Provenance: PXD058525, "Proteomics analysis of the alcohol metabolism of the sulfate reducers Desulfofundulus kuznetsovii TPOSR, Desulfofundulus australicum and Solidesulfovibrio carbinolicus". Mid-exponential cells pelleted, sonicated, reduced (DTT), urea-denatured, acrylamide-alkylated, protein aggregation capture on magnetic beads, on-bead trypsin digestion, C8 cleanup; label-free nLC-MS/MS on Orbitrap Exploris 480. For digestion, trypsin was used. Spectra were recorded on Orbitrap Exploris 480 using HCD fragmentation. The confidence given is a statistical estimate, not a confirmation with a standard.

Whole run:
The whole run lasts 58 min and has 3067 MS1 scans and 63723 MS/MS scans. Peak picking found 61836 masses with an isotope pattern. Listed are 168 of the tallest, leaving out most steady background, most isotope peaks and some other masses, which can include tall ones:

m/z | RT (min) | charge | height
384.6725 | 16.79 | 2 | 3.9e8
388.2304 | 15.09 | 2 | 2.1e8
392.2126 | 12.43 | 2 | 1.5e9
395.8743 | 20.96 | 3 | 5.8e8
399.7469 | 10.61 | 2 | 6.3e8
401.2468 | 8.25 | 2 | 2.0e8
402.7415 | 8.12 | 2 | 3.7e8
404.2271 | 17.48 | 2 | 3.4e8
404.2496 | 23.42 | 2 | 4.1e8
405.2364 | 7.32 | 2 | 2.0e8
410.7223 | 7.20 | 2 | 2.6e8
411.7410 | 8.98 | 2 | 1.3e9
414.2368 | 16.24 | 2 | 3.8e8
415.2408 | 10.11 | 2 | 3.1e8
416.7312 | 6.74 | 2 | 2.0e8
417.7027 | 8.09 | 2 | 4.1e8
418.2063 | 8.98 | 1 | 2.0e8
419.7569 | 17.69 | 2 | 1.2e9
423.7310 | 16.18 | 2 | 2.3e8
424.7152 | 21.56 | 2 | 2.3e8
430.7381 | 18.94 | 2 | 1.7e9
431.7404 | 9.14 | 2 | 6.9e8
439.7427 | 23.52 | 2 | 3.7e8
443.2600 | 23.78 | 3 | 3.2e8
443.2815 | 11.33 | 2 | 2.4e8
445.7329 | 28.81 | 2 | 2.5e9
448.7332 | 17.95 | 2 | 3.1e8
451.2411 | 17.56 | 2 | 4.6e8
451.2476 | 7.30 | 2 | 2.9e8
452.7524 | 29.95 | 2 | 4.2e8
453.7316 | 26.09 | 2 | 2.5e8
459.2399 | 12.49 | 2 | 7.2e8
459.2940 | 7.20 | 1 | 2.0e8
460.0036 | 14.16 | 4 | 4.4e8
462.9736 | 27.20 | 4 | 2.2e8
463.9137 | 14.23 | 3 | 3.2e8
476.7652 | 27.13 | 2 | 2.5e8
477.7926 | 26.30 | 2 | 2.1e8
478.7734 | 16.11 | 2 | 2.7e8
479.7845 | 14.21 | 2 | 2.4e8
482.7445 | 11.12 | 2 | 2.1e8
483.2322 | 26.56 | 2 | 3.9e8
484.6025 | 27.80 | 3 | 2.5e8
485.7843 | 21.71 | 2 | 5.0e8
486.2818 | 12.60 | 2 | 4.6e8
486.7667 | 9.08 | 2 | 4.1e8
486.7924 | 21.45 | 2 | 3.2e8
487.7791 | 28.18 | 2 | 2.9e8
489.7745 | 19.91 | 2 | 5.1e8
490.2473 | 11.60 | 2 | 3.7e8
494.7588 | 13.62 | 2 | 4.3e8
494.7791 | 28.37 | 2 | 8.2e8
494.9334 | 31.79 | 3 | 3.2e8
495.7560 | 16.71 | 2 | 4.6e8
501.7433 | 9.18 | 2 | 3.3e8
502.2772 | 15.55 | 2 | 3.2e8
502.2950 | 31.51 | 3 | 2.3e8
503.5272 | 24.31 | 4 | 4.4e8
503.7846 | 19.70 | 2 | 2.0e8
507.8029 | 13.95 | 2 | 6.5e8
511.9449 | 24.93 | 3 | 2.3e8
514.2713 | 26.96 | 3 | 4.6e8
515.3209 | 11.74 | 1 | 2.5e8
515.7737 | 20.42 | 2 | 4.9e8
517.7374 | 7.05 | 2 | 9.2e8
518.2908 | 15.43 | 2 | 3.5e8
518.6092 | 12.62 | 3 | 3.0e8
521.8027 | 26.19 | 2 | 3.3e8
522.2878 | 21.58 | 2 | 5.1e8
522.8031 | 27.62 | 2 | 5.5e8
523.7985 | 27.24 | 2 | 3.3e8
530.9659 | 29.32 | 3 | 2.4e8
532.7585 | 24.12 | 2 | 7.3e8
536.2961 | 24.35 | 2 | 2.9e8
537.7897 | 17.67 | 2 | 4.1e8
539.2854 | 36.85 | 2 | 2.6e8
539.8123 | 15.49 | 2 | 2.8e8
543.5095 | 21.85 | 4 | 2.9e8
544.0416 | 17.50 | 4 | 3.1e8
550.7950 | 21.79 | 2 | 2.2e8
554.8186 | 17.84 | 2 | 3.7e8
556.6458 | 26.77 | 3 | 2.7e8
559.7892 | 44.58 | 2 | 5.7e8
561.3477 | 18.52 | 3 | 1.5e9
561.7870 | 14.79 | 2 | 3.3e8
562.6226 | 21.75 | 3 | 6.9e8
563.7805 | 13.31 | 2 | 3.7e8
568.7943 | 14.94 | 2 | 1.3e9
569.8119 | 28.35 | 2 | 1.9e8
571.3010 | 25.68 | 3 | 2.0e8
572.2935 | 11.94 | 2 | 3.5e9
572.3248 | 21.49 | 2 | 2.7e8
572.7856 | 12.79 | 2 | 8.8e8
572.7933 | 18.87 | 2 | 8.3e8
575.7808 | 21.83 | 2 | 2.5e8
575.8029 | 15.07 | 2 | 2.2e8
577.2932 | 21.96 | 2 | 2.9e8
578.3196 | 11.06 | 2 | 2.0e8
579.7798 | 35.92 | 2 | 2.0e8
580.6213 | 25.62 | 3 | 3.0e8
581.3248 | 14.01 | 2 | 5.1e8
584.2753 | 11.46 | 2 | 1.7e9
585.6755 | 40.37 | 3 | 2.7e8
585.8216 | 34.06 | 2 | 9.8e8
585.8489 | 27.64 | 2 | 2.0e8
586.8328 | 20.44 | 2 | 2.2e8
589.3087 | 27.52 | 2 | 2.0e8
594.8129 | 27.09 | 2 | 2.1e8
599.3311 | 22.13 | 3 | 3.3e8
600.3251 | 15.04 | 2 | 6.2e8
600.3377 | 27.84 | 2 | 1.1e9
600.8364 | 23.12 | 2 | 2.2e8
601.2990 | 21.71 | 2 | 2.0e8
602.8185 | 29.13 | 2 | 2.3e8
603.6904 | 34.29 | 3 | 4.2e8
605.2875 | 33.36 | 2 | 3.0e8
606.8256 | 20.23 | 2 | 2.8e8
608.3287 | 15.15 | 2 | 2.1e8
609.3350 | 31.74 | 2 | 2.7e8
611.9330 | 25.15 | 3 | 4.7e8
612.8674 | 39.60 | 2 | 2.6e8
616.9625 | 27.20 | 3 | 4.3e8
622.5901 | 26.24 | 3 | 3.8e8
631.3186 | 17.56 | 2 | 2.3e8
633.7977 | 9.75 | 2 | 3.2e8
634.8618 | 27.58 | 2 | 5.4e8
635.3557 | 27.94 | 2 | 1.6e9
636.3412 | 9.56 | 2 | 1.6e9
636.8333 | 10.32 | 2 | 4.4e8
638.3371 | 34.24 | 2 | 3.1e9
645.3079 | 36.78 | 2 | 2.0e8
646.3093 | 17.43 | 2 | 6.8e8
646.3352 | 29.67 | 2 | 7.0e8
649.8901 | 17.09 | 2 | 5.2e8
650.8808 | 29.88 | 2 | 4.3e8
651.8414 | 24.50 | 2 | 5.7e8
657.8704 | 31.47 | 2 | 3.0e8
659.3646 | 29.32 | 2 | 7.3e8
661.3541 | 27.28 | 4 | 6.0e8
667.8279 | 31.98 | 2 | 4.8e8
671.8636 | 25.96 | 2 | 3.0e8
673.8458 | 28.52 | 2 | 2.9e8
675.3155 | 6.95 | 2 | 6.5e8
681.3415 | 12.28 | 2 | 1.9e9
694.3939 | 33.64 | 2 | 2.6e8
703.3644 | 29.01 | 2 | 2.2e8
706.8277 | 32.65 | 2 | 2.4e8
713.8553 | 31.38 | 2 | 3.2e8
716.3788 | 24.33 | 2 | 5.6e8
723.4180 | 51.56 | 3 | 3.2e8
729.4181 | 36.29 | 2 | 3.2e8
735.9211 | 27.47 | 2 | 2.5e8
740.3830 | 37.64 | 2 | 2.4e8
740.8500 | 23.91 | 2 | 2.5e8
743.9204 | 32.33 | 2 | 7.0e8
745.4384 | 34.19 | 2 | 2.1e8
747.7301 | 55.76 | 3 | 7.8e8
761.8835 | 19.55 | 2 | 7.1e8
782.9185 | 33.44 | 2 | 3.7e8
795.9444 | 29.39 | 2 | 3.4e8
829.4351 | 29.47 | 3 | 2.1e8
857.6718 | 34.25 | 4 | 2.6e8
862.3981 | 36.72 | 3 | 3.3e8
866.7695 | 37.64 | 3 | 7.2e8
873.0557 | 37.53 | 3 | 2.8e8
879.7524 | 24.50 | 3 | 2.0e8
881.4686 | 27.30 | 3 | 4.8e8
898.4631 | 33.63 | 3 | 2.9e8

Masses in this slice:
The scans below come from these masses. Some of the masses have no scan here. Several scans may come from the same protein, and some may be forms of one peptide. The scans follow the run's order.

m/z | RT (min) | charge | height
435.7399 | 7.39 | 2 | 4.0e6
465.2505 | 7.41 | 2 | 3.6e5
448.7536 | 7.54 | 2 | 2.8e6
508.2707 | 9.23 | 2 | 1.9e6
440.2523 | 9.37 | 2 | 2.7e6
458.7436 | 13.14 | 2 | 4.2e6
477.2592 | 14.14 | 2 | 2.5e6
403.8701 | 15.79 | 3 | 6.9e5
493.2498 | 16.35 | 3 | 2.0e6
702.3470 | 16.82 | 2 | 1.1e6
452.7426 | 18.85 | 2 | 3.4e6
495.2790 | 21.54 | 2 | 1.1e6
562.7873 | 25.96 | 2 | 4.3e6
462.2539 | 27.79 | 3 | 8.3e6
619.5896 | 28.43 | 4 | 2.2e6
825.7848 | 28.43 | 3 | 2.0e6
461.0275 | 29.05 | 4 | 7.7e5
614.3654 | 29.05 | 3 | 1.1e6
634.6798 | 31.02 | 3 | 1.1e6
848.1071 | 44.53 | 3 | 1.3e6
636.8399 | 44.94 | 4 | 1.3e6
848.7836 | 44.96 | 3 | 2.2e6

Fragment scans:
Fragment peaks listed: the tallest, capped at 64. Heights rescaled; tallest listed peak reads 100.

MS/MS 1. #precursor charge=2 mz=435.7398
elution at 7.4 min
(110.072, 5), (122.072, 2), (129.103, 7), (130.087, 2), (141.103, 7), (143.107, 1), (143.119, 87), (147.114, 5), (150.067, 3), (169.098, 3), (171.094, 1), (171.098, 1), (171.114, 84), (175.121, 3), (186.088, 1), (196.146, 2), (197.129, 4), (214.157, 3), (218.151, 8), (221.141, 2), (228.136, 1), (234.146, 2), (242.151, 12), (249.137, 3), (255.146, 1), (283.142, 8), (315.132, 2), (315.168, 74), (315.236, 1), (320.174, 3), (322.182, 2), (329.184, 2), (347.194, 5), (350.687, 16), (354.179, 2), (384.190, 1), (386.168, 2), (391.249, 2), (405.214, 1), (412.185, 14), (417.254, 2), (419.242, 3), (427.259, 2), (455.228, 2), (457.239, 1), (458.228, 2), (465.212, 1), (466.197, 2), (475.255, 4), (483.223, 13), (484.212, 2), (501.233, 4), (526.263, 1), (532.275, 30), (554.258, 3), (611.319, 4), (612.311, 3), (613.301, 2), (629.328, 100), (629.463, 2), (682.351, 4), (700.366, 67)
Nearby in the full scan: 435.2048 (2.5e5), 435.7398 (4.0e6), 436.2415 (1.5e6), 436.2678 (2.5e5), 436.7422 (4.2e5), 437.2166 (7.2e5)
Suggested sequence: AVAPGQEAK
Confidence in the match: 99%
Alternatives: none
Protein: Response regulator (C3Y92_03660, A0A4P6HHC0, Solidesulfovibrio carbinolicus)
Marked peaks:
mz,ion
129.10,y1-H2O
130.09,y1-NH3
141.10,internal AP-CO
143.12,a2
147.11,y1
169.10,internal AP
171.11,b2
186.09,internal GQ
214.16,a3
218.15,y2
242.15,b3
283.14,internal PGQ
315.13,internal GQE
315.17,y6++
329.18,y3-H2O
347.19,y3
350.69,y7++
354.18,internal APGQ
386.17,internal GQEA
412.19,internal PGQE
457.24,y4-H2O
458.23,y4-NH3
475.26,y4
483.22,internal PGQEA
532.28,y5
611.32,y6-H2O
629.33,y6
682.35,y7-H2O
700.37,y7

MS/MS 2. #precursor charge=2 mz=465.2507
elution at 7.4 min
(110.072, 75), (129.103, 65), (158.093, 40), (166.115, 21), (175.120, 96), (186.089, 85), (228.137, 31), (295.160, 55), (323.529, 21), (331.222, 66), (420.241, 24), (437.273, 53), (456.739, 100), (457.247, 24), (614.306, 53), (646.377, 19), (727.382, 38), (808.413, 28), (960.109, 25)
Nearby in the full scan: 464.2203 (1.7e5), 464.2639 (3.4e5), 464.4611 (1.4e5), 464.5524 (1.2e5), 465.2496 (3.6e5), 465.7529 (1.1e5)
Suggested sequence: unknown

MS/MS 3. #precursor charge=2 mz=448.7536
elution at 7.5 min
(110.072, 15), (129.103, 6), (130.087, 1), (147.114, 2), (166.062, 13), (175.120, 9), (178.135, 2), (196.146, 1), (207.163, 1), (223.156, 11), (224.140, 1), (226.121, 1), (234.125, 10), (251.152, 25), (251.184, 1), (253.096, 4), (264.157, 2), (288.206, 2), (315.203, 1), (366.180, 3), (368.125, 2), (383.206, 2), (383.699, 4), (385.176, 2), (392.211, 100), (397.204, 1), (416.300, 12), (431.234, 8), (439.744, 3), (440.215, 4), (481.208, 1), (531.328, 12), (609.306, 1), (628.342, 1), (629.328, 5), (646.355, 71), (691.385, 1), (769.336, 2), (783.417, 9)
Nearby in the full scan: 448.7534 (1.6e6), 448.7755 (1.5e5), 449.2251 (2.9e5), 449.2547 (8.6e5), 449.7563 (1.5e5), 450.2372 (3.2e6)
Suggested sequence: LHDDKLR
Confidence in the match: 99%
Alternatives: none
Protein: DUF1722 domain-containing protein (C3Y92_13615, A0A4P6HME1, Solidesulfovibrio carbinolicus)
Marked peaks:
mz,ion
110.07,imm(H)
175.12,y1
223.16,a2
251.15,b2
253.10,internal HD
288.21,y2
366.18,b3
368.13,internal HDD
383.21,y6-H2O++
383.70,y6-NH3++
392.21,y6++
416.30,y3
439.74,parent-H2O++
481.21,b4
531.33,y4
609.31,b5
628.34,y5-H2O
629.33,y5-NH3
646.36,y5
783.42,y6

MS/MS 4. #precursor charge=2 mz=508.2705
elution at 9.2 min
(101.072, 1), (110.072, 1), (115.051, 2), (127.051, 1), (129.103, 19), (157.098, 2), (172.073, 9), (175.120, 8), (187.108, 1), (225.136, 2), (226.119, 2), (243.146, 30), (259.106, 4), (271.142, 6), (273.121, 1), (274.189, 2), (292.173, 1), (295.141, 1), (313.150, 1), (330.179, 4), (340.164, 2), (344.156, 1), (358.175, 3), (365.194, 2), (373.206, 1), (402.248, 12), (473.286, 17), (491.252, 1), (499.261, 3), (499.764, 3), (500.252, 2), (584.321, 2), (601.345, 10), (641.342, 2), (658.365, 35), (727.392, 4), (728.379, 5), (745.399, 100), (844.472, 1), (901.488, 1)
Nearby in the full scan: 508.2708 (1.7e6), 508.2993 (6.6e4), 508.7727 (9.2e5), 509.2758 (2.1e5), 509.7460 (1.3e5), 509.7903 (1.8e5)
Suggested sequence: GGGVSGQAGAVR
Confidence in the match: 99%
Alternatives: none
Protein: Small ribosomal subunit protein uS9 (rpsI, A0A1M6GB14, Desulfofundulus thermosubterraneus)
Marked peaks:
mz,ion
101.07,imm(Q)
115.05,b2
129.10,internal GV-CO
157.10,internal GV
172.07,b3
175.12,y1
187.11,internal VS
243.15,a4
271.14,b4
273.12,internal SGQ
274.19,y2
330.18,a5
340.16,b5-H2O
344.16,internal SGQA
358.18,b5
373.21,y8++
402.25,y4
473.29,y5
499.26,parent-H2O++
499.76,parent-H2O++ isotope
584.32,y6-NH3
601.35,y6
641.34,y7-NH3
658.37,y7
727.39,y8-H2O
728.38,y8-NH3
745.40,y8
844.47,y9
901.49,y10

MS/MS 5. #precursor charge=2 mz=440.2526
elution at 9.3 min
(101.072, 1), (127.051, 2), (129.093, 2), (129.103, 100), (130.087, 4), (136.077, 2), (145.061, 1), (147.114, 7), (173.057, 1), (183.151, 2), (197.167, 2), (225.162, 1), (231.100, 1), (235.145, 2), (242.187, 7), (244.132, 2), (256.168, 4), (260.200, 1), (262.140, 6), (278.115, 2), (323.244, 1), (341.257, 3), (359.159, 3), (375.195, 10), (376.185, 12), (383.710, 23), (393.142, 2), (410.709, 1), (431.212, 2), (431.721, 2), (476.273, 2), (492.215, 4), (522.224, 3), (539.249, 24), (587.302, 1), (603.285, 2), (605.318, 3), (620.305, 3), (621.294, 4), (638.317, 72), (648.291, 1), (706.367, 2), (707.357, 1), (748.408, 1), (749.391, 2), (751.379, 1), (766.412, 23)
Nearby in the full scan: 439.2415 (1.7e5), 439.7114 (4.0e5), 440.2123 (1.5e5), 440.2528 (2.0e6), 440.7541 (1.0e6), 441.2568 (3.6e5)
Suggested sequence: IKVYNDK
Confidence in the match: 99%
Alternatives: none
Protein: DUF1722 domain-containing protein (C3Y92_13615, A0A4P6HME1, Solidesulfovibrio carbinolicus)
Marked peaks:
mz,ion
129.10,y1-H2O
130.09,y1-NH3
136.08,imm(Y)
147.11,y1
225.16,b2-NH3
242.19,b2
244.13,y2-H2O
262.14,y2
278.12,internal YN
323.24,b3-H2O
341.26,b3
359.16,y3-NH3
375.20,y6-NH3++
376.19,y3
383.71,y6++
393.14,internal YND
492.22,internal VYND
522.22,y4-NH3
539.25,y4
620.31,y5-H2O
621.29,y5-NH3
638.32,y5
748.41,y6-H2O
749.39,y6-NH3
766.41,y6

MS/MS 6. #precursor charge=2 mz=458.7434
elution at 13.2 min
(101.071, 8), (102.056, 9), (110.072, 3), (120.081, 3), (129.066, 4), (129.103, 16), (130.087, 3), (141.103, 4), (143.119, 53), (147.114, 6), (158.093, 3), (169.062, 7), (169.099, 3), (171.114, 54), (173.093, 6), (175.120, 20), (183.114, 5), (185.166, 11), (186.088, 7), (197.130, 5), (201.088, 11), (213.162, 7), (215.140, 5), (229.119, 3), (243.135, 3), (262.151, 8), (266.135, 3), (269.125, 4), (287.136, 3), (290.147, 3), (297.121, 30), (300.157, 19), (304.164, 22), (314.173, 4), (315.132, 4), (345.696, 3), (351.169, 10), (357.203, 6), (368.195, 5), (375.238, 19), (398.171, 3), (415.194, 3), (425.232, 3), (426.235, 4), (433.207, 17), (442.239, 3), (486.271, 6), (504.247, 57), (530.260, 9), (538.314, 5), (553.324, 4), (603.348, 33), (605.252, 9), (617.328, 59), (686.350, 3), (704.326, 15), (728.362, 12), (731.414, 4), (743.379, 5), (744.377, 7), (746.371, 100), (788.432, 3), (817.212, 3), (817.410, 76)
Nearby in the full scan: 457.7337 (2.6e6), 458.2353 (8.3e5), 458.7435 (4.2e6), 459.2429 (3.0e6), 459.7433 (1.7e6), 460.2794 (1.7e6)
Suggested sequence: VAELAEER
Confidence in the match: 99%
Alternatives: none
Protein: DUF1722 domain-containing protein (C3Y92_13615, A0A4P6HME1, Solidesulfovibrio carbinolicus)
Marked peaks:
mz,ion
102.06,imm(E)
143.12,a2
158.09,y1-NH3
171.11,b2
173.09,internal AE-CO
175.12,y1
201.09,internal AE
215.14,internal EL-CO
243.14,internal EL
287.14,y2-NH3
300.16,b3
304.16,y2
314.17,internal AEL
415.19,y3-H2O
433.21,y3
504.25,y4
617.33,y5
728.36,y6-H2O
746.37,y6
817.41,y7
Looks chimeric with: EGQVELSR/2 at m/z 459.24, with y2 262.15, b3 315.13, y3 375.24, y5 603.35, y6 731.41, y7 788.43

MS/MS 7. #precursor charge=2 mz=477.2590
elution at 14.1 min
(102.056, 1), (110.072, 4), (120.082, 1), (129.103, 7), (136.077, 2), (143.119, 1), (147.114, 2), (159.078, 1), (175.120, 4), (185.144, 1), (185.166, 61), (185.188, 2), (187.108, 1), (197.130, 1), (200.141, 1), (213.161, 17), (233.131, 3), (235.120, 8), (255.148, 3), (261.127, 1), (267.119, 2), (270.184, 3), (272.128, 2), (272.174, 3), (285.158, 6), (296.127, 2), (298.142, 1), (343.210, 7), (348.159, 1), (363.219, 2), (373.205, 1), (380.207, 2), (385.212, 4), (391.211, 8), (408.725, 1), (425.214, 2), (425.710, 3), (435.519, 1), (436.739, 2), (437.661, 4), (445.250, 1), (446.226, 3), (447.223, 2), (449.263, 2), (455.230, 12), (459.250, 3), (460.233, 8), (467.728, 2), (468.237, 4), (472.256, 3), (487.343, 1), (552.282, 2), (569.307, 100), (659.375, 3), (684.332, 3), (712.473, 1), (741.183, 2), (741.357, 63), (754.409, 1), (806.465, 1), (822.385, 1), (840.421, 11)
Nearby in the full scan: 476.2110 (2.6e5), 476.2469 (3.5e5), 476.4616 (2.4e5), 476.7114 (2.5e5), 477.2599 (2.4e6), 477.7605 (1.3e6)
Suggested sequence: LVGDPEAPR
Confidence in the match: 99%
Alternatives: none
Protein: DUF1722 domain-containing protein (C3Y92_13615, A0A4P6HME1, Solidesulfovibrio carbinolicus)
Marked peaks:
mz,ion
102.06,imm(E)
175.12,y1
185.17,a2
213.16,b2
255.15,y2-NH3
270.18,b3
272.13,internal VGD
272.17,y2
285.16,y5++
298.14,internal PEA
343.21,y3
385.21,b4
455.23,y4-NH3
472.26,y4
552.28,y5-NH3
569.31,y5
684.33,y6
741.36,y7
840.42,y8

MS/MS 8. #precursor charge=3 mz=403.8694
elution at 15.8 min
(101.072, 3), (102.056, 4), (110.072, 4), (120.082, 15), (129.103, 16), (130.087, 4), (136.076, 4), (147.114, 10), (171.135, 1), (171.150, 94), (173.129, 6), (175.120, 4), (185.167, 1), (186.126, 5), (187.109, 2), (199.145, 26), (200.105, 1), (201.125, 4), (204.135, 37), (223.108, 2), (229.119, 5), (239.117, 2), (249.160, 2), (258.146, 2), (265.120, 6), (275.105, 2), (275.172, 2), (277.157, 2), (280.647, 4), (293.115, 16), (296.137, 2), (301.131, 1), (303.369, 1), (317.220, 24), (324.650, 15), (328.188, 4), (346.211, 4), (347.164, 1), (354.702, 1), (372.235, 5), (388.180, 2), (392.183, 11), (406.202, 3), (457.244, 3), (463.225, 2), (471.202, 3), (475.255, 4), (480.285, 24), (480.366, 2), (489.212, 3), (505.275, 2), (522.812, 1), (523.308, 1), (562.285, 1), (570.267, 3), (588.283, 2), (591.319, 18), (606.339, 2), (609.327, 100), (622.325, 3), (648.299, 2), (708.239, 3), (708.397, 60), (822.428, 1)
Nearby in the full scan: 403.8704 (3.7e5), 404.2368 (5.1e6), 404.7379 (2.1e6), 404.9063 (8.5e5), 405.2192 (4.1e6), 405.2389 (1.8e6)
Suggested sequence: SYHTVFEAQK
Confidence in the match: 90%
Alternatives: none
Protein: Uncharacterized protein (C3Y92_04985, A0A4P6HL48, Solidesulfovibrio carbinolicus)
Marked peaks:
mz,ion
101.07,imm(Q)
102.06,imm(E)
110.07,imm(H)
120.08,imm(F)
129.10,y1-H2O
130.09,y1-NH3
136.08,imm(Y)
147.11,y1
223.11,a2
258.15,y2-NH3
275.17,y2
346.21,y3
457.24,y4-H2O
471.20,b4-H2O
475.26,y4
489.21,b4
570.27,b5-H2O
588.28,b5
622.33,y5
Looks chimeric with: VVEYIGK/2 at m/z 404.24, with b2 199.15, y2 204.14, y3 317.22, b3 328.19, y4 480.29, y5 609.33, y6 708.40

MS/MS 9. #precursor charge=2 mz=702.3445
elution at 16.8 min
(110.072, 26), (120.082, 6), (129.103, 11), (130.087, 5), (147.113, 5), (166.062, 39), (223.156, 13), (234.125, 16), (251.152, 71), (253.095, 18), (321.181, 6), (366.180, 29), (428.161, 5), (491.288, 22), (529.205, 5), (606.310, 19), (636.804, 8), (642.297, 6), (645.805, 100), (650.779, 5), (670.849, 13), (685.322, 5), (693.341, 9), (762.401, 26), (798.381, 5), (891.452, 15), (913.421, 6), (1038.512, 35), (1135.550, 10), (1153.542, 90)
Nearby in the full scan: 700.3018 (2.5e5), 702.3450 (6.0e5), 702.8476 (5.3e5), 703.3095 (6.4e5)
Suggested sequence: unknown

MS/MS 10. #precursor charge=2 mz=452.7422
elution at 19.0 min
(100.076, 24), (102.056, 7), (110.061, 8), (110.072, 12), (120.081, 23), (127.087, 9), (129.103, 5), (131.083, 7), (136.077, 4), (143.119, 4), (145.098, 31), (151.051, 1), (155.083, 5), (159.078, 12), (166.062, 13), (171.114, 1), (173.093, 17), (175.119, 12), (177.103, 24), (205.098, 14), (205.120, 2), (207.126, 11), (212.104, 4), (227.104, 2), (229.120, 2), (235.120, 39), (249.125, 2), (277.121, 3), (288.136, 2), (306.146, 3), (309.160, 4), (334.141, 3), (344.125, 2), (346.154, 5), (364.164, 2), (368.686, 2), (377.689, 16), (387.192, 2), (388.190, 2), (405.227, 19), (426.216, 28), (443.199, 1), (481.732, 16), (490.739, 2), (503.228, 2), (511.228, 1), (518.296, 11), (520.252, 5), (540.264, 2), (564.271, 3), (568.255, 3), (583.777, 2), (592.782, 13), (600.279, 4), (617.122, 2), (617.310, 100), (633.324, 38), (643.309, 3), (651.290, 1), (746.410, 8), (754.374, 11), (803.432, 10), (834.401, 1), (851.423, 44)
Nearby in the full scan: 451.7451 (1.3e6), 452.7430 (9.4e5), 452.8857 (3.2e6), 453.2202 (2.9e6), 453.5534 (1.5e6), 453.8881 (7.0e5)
Suggested sequence: TGIDLTER
Confidence in the match: 99%
Alternatives: none
Protein: DUF1722 domain-containing protein (C3Y92_13615, A0A4P6HME1, Solidesulfovibrio carbinolicus)
Marked peaks:
mz,ion
102.06,imm(E)
131.08,a2
159.08,b2
175.12,y1
387.19,b4
388.19,y3-NH3
518.30,y4
633.32,y5
746.41,y6
803.43,y7

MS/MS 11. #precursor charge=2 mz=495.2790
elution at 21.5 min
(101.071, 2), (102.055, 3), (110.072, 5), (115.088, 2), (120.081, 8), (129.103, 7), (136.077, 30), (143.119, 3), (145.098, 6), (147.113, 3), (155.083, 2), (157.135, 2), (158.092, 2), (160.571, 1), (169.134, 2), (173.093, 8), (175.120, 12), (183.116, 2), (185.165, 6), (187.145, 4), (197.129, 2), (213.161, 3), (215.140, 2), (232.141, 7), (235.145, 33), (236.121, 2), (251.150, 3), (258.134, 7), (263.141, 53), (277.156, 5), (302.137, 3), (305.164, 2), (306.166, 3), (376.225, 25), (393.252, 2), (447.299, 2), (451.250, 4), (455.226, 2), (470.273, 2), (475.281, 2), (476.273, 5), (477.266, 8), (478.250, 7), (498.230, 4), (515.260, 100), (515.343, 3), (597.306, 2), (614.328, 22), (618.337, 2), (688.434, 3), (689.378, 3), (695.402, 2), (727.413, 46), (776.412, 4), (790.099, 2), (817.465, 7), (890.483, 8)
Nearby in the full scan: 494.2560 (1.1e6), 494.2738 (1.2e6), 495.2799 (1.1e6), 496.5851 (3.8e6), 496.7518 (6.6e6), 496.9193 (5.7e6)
Suggested sequence: VYLVPGEGR
Confidence in the match: 99%
Alternatives: none
Protein: Small ribosomal subunit protein uS9 (rpsI, A0A1M6GB14, Desulfofundulus thermosubterraneus)
Marked peaks:
mz,ion
102.06,imm(E)
136.08,imm(Y)
155.08,internal PG
158.09,y1-NH3
169.13,internal VP-CO
175.12,y1
185.17,internal LV-CO
197.13,internal VP
213.16,internal LV
232.14,y2
235.15,a2
258.13,y5++
263.14,b2
277.16,internal YL
376.23,b3
498.23,y5-NH3
515.26,y5
597.31,y6-NH3
614.33,y6
727.41,y7
890.48,y8

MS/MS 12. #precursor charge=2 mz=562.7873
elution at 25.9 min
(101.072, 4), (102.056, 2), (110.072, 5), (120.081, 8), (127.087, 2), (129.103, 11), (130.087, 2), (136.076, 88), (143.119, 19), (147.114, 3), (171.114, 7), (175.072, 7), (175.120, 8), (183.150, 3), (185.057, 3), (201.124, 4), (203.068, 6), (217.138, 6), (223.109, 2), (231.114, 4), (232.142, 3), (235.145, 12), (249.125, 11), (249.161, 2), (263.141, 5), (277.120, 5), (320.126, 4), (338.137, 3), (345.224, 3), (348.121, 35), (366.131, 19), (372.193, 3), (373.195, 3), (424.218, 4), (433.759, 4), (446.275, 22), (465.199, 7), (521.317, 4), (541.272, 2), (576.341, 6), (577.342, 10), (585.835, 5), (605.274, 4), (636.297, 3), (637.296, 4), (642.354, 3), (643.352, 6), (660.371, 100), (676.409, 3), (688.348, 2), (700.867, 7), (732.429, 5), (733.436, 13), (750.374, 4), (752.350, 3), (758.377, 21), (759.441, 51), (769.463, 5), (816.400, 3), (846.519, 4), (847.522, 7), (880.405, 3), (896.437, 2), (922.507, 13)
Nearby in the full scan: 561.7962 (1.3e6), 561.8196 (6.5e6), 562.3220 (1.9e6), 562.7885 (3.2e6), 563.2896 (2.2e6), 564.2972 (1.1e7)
Suggested sequence: DSYVVDTLGR
Confidence in the match: 99%
Alternatives: none
Protein: DUF1722 domain-containing protein (C3Y92_13615, A0A4P6HME1, Solidesulfovibrio carbinolicus)
Marked peaks:
mz,ion
136.08,imm(Y)
143.12,internal LG-CO
171.11,internal LG
175.07,a2
175.12,y1
185.06,b2-H2O
203.07,b2
232.14,y2
235.15,internal YV-CO
263.14,internal YV
338.14,a3
345.22,y3
348.12,b3-H2O
366.13,b3
446.28,y4
465.20,b4
642.35,y6-H2O
660.37,y6
759.44,y7
922.51,y8

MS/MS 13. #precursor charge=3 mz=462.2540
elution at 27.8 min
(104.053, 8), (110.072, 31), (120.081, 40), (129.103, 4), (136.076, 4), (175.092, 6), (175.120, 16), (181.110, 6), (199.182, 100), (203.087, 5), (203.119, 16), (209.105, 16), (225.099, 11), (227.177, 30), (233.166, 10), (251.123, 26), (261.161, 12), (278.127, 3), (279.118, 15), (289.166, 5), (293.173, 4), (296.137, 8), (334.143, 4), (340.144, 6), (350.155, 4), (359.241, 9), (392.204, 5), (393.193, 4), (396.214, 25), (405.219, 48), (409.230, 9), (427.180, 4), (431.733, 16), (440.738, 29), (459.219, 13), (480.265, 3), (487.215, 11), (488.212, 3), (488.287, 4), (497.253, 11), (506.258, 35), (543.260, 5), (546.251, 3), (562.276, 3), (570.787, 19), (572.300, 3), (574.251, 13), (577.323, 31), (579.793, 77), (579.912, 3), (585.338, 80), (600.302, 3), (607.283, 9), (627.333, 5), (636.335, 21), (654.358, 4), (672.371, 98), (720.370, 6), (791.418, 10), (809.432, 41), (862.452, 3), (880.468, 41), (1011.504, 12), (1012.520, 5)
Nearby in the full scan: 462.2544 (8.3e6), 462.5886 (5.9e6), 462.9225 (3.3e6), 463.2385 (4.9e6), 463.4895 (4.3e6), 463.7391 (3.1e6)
Suggested sequence: LLFMAHSPELAR
Confidence in the match: 99%
Alternatives: none
Protein: DUF1722 domain-containing protein (C3Y92_13615, A0A4P6HME1, Solidesulfovibrio carbinolicus)
Marked peaks:
mz,ion
104.05,imm(M)
110.07,imm(H)
120.08,imm(F)
175.09,internal MA-CO
175.12,y1
181.11,internal AH-CO
199.18,a2
203.09,internal MA
209.11,internal AH
225.10,internal HS
227.18,b2
233.17,internal LF-CO
251.12,internal FM-CO
261.16,internal LF
278.13,internal AHS-H2O
279.12,internal FM
293.17,y5++
296.14,internal AHS
340.14,internal MAH
350.16,internal FMA
359.24,y3
392.20,internal LFM
393.19,internal AHSP
396.21,y7-H2O++
405.22,y7++
427.18,internal MAHS
431.73,y8-H2O++
440.74,y8++
487.22,internal FMAH
488.29,y4
497.25,y9-H2O++
506.26,y9++
570.79,y10-H2O++
579.79,y10++
585.34,y5
627.33,y11-H2O++
636.34,y11++
654.36,y6-H2O
672.37,y6
791.42,y7-H2O
809.43,y7
862.45,y8-H2O
880.47,y8
1011.50,y9

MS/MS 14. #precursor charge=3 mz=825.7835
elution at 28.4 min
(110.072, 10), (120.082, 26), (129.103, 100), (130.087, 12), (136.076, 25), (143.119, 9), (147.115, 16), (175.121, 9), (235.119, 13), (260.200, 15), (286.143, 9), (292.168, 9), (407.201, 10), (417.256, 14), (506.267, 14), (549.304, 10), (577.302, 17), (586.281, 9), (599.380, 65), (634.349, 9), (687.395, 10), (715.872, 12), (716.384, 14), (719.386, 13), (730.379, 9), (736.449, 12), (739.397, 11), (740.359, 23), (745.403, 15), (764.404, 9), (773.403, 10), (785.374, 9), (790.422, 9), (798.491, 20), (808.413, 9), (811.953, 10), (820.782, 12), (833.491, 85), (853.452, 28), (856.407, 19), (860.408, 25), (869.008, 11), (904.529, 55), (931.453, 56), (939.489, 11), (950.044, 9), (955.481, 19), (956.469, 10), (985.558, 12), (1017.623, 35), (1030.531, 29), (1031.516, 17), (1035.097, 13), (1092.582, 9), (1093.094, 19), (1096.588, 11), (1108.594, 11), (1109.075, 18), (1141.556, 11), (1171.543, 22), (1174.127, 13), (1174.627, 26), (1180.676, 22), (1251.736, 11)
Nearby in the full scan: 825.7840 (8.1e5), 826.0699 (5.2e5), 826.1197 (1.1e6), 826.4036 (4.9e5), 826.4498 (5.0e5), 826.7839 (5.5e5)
Suggested sequence: KYDVAYLKDQAYLAPHPIELK
Confidence in the match: 99%
Alternatives: none
Protein: DUF1722 domain-containing protein (C3Y92_13615, A0A4P6HME1, Solidesulfovibrio carbinolicus)
Marked peaks:
mz,ion
110.07,imm(H)
129.10,y1-H2O
130.09,y1-NH3
136.08,imm(Y)
147.12,y1
235.12,internal PH
260.20,y2
286.14,internal DVA
292.17,b2
407.20,b3
417.26,y7++
506.27,b4
549.30,a5
577.30,b5
599.38,y5
736.45,y6
739.40,y13-NH3++
740.36,b6
811.95,y14++
833.49,y7
853.45,b7
904.53,y8
950.04,y16++
985.56,y17++
1017.62,y9
1035.10,y18++
1092.58,y19++
1096.59,b9
1108.59,b19++
1174.13,y20++
1174.63,y20++ isotope
1180.68,y10
1251.74,y11

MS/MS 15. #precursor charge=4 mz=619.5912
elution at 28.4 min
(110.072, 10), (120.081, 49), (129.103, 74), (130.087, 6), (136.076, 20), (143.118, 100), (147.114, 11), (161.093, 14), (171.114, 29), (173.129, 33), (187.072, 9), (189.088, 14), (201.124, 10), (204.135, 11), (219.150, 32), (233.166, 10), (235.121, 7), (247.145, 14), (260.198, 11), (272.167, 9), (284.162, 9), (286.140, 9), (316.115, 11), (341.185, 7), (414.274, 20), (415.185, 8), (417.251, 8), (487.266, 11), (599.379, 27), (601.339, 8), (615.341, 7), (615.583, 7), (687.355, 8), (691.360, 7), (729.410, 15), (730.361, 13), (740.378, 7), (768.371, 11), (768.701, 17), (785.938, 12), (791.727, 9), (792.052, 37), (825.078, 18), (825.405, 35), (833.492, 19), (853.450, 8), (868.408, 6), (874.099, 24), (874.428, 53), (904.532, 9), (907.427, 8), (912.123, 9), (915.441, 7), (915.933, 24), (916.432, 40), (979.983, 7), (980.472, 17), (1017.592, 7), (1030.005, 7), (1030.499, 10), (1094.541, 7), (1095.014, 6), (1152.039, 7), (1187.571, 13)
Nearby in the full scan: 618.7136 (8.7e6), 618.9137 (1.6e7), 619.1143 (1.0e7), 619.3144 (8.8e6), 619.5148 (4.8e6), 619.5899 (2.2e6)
Same neutral mass as scan 14, at another charge and at about the same time. The peaks in common include scan 14's b7, y1, y2, y5, y7, y7++ and y8.
Suggested sequence: KYDVAYLKDQAYLAPHPIELK
Confidence in the match: 90%
Alternatives: none
Protein: DUF1722 domain-containing protein (C3Y92_13615, A0A4P6HME1, Solidesulfovibrio carbinolicus)
Marked peaks:
mz,ion
110.07,imm(H)
129.10,y1-H2O
130.09,y1-NH3
136.08,imm(Y)
147.11,y1
260.20,y2
417.25,y7++
599.38,y5
833.49,y7
853.45,b7
904.53,y8

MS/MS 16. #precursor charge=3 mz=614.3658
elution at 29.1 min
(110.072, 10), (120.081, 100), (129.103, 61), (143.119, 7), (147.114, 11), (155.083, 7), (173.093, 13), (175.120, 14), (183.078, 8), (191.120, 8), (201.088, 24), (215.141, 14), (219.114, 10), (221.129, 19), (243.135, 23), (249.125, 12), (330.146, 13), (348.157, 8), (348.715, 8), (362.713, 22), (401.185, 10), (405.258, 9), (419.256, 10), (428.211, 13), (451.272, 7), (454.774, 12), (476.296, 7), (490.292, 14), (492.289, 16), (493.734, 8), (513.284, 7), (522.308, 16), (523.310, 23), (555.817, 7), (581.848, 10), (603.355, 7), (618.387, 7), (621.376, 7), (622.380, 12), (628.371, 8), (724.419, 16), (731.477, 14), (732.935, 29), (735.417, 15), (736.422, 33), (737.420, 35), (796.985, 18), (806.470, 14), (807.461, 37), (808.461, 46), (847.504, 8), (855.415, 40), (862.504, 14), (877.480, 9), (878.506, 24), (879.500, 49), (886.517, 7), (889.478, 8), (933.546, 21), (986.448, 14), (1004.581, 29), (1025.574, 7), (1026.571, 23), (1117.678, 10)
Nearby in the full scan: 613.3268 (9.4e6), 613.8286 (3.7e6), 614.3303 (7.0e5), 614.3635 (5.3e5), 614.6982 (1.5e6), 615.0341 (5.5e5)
Suggested sequence: FTKPLHLAAMLETLKK
Confidence in the match: 99%
Alternatives: none
Protein: Response regulator (C3Y92_03660, A0A4P6HHC0, Solidesulfovibrio carbinolicus)
Marked peaks:
mz,ion
110.07,imm(H)
120.08,imm(F)
129.10,y1-H2O
147.11,y1
221.13,a2
249.13,b2
362.71,b6++
419.26,b7++
454.77,b8++
490.29,b9++
555.82,b10++
603.36,b11-H2O++
618.39,y5
724.42,b6
731.48,y6
732.94,y13++
796.99,y14++
847.50,y15++
862.50,y7
933.55,y8
1004.58,y9
1117.68,y10

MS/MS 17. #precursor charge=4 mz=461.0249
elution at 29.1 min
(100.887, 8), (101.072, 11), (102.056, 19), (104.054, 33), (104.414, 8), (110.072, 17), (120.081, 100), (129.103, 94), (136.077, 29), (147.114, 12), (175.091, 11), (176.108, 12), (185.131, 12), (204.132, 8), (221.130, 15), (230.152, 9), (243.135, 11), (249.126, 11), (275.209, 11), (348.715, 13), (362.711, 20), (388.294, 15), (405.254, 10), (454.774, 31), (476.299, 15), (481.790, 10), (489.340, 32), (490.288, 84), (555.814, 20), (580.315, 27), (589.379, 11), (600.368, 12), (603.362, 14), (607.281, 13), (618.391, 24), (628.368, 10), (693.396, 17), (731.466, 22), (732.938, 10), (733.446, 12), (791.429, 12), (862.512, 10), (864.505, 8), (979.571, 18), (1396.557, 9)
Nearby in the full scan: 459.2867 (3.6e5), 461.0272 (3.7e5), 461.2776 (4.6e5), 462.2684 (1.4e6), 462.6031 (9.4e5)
The same neutral mass as scan 16, in a different charge state and at about the same time. Recurring here: that scan's b8++, b9++, b10++, y1, y5, y6, y7 and y13++.
Suggested sequence: FTKPLHLAAMLETLKK
Confidence in the match: 99%
Alternatives: none
Protein: Response regulator (C3Y92_03660, A0A4P6HHC0, Solidesulfovibrio carbinolicus)
Marked peaks:
mz,ion
102.06,imm(E)
104.05,imm(M)
110.07,imm(H)
120.08,imm(F)
129.10,y1-H2O
147.11,y1
185.13,internal LA
221.13,a2
230.15,internal TK
243.14,internal LE
249.13,b2
275.21,y2
362.71,b6++
388.29,y3
454.77,b8++
476.30,internal KPLH
489.34,y4
490.29,b9++
555.81,b10++
600.37,y5-H2O
603.36,internal PLHLAA
618.39,y5
731.47,y6
732.94,y13++
862.51,y7
979.57,b9

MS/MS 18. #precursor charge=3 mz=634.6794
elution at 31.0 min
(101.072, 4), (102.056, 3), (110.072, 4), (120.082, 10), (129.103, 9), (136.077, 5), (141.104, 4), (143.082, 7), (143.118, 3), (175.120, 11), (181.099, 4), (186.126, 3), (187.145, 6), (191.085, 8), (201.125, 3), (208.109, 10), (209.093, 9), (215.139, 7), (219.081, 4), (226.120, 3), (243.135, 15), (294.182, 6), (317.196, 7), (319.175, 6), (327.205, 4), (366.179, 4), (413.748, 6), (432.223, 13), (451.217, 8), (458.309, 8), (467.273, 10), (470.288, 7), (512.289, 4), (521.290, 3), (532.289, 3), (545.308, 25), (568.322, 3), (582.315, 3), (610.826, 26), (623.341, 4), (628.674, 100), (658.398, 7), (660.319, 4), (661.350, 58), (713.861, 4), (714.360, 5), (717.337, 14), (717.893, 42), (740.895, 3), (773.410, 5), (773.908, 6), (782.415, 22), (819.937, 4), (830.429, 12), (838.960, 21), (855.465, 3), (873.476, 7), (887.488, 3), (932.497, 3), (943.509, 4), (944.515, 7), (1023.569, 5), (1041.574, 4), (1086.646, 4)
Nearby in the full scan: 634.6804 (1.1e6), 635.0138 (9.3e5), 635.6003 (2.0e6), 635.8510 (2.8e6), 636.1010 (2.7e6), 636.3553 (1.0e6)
Suggested sequence: QPLELTGTEGRFDVLAR
Confidence in the match: 99%
Alternatives: none
Protein: Small ribosomal subunit protein uS9 (rpsI, A0A1M6GB14, Desulfofundulus thermosubterraneus)
Marked peaks:
mz,ion
101.07,a1
102.06,imm(E)
120.08,imm(F)
175.12,y1
187.15,internal LT-CO
208.11,b2-H2O
209.09,b2-NH3
215.14,internal LT
226.12,b2
243.14,internal LE
451.22,b4-NH3
458.31,y4
467.27,y8++
582.32,y10++
610.83,y11++
628.67,parent-H2O+++
661.35,y12++
713.86,b13-H2O++
714.36,b13-H2O++ isotope
717.89,y13++
773.41,y14-H2O++
773.91,y14-NH3++
782.42,y14++
819.94,b15-H2O++
838.96,y15++
887.49,y16++
Looks chimeric with: SMLTVHIDGKTTTIPAGGTILDAAR/4 at m/z 635.60, with b2 219.08, y3 317.20, y4 432.22, y5 545.31, y11 1041.57

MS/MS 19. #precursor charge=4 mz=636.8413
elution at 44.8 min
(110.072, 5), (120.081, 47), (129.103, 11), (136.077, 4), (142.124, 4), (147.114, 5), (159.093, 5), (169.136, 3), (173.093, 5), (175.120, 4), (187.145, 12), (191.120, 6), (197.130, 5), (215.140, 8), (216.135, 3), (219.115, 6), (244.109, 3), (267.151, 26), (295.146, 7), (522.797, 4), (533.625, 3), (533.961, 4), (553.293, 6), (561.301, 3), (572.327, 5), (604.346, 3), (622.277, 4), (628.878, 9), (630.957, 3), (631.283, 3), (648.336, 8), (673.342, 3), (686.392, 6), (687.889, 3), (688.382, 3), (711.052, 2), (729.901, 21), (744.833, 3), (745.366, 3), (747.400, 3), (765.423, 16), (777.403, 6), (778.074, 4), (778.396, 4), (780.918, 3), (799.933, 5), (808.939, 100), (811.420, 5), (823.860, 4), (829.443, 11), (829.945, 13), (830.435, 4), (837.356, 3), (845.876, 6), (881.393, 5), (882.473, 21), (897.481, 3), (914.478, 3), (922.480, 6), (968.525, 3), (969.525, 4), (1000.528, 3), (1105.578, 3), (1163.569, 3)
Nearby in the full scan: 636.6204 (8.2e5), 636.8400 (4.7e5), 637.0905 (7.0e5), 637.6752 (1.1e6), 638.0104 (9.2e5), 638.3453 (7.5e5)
Suggested sequence: LTAEASKWPADGLVHAYETLLMK
Confidence in the match: 90%
Alternatives: none
Protein: DUF1722 domain-containing protein (C3Y92_13615, A0A4P6HME1, Solidesulfovibrio carbinolicus)
Marked peaks:
mz,ion
110.07,imm(H)
129.10,y1-H2O
136.08,imm(Y)
147.11,y1
159.09,imm(W)
187.15,a2
197.13,b2-H2O
215.14,b2
553.29,y9++
687.89,y12++
777.40,y21+++
780.92,y14++
829.44,y15++
829.95,y15++ isotope
897.48,y7
922.48,y16++
968.53,y8
969.53,y8 isotope
1105.58,y9

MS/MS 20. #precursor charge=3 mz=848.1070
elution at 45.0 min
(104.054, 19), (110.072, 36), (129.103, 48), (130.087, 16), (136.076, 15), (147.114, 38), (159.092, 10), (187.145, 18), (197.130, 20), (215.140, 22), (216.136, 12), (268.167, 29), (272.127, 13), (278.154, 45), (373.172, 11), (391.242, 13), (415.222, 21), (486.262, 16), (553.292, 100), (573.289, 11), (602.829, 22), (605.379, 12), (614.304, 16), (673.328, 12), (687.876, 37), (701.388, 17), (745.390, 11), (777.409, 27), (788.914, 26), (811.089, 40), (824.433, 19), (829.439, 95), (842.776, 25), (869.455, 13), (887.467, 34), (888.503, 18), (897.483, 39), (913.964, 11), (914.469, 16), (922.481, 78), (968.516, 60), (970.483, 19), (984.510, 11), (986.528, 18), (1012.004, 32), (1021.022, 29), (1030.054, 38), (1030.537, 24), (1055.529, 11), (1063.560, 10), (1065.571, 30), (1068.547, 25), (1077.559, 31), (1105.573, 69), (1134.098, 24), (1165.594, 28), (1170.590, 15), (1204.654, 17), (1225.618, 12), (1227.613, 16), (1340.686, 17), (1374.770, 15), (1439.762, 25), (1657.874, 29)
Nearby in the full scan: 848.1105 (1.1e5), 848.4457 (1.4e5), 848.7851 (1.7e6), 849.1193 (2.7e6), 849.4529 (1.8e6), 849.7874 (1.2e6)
Suggested sequence: no reliable match

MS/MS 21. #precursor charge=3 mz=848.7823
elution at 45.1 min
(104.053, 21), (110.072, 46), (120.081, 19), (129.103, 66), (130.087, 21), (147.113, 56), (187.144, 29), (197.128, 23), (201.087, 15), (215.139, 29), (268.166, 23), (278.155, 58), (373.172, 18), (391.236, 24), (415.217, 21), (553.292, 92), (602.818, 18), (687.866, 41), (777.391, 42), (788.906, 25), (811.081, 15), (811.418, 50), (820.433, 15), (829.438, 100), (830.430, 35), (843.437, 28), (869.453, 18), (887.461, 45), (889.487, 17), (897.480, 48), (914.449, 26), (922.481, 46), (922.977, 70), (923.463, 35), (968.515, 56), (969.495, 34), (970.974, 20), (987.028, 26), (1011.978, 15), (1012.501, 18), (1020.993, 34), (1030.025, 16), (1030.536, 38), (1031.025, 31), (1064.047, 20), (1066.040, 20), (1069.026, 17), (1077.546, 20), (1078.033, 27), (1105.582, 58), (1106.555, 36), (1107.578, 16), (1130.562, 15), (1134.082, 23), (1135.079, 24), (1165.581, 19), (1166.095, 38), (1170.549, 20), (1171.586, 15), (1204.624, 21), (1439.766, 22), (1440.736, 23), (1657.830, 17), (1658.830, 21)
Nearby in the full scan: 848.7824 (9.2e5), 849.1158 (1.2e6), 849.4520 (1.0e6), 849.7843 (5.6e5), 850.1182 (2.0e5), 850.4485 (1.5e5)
Same neutral mass as scan 19, in a different charge state and at about the same time. Recurring here: scan 19's b2, y1, y7, y8, y9, y9++, y15++ and y16++.
Suggested sequence: LTAEASKWPADGLVHAYETLLMK
Confidence in the match: 99%
Alternatives: none
Protein: DUF1722 domain-containing protein (C3Y92_13615, A0A4P6HME1, Solidesulfovibrio carbinolicus)
Marked peaks:
mz,ion
104.05,imm(M)
110.07,imm(H)
129.10,y1-H2O
130.09,y1-NH3
147.11,y1
187.14,a2
197.13,b2-H2O
201.09,internal AE
215.14,b2
268.17,b3-H2O
278.16,y2
373.17,internal TAEA
391.24,y3
415.22,b4
553.29,y9++
602.82,y10++
687.87,y12++
788.91,b15++
811.08,y22+++
820.43,y15-H2O++
829.44,y15++
869.45,b8-H2O
887.46,b8
897.48,y7
922.48,y16++
922.98,y16++ isotope
968.52,y8
1012.50,b19-NH3++
1020.99,b19++
1030.03,y18++
1069.03,b20-NH3++
1077.55,b20++
1105.58,y9
1134.08,b21++
1165.58,y21++
1204.62,y10
1439.77,b14
1657.83,y15
1658.83,y15 isotope

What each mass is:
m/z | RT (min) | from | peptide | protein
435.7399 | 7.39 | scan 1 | AVAPGQEAK | Response regulator (A0A4P6HHC0)
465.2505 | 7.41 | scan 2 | unassigned | -
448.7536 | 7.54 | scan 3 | LHDDKLR | DUF1722 domain-containing protein (A0A4P6HME1)
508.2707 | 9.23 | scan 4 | GGGVSGQAGAVR | rpsI
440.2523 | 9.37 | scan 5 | IKVYNDK | DUF1722 domain-containing protein (A0A4P6HME1)
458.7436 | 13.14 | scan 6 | VAELAEER | DUF1722 domain-containing protein (A0A4P6HME1)
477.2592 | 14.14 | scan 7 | LVGDPEAPR | DUF1722 domain-containing protein (A0A4P6HME1)
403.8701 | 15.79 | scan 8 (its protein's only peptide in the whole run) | SYHTVFEAQK | Uncharacterized protein (A0A4P6HL48) (rests on one peptide)
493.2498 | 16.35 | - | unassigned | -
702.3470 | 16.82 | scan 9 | unassigned | -
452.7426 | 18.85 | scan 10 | TGIDLTER | DUF1722 domain-containing protein (A0A4P6HME1)
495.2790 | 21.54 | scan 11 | VYLVPGEGR | rpsI
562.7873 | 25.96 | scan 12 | DSYVVDTLGR | DUF1722 domain-containing protein (A0A4P6HME1)
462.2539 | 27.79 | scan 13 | LLFMAHSPELAR | DUF1722 domain-containing protein (A0A4P6HME1)
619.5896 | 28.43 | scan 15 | KYDVAYLKDQAYLAPHPIELK | DUF1722 domain-containing protein (A0A4P6HME1)
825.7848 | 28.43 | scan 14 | KYDVAYLKDQAYLAPHPIELK | DUF1722 domain-containing protein (A0A4P6HME1)
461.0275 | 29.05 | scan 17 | FTKPLHLAAMLETLKK | Response regulator (A0A4P6HHC0)
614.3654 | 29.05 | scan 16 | FTKPLHLAAMLETLKK | Response regulator (A0A4P6HHC0)
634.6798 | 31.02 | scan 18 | QPLELTGTEGRFDVLAR | rpsI
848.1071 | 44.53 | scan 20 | unassigned | -
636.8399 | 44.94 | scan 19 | LTAEASKWPADGLVHAYETLLMK | DUF1722 domain-containing protein (A0A4P6HME1)
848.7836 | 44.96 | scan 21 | LTAEASKWPADGLVHAYETLLMK | DUF1722 domain-containing protein (A0A4P6HME1)

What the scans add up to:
- Scans 1, 16 and 17: 2 peptides of Response regulator (C3Y92_03660, A0A4P6HHC0, Solidesulfovibrio carbinolicus). These scans cover residues 78-86 and 112-127 of its 131 residues.
- Scans 3, 5, 6, 7, 10, 12, 13, 14, 15, 19 and 21: 9 peptides of DUF1722 domain-containing protein (C3Y92_13615, A0A4P6HME1, Solidesulfovibrio carbinolicus). These scans cover residues 27-36, 60-68, 74-81, 90-97, 115-121, 151-157, 195-206, 211-233 and 294-314 of its 319 residues.
- Scans 4, 11 and 18: 3 peptides of Small ribosomal subunit protein uS9 (rpsI, A0A1M6GB14, Desulfofundulus thermosubterraneus). These scans cover residues 19-27, 50-66 and 69-80 of its 130 residues.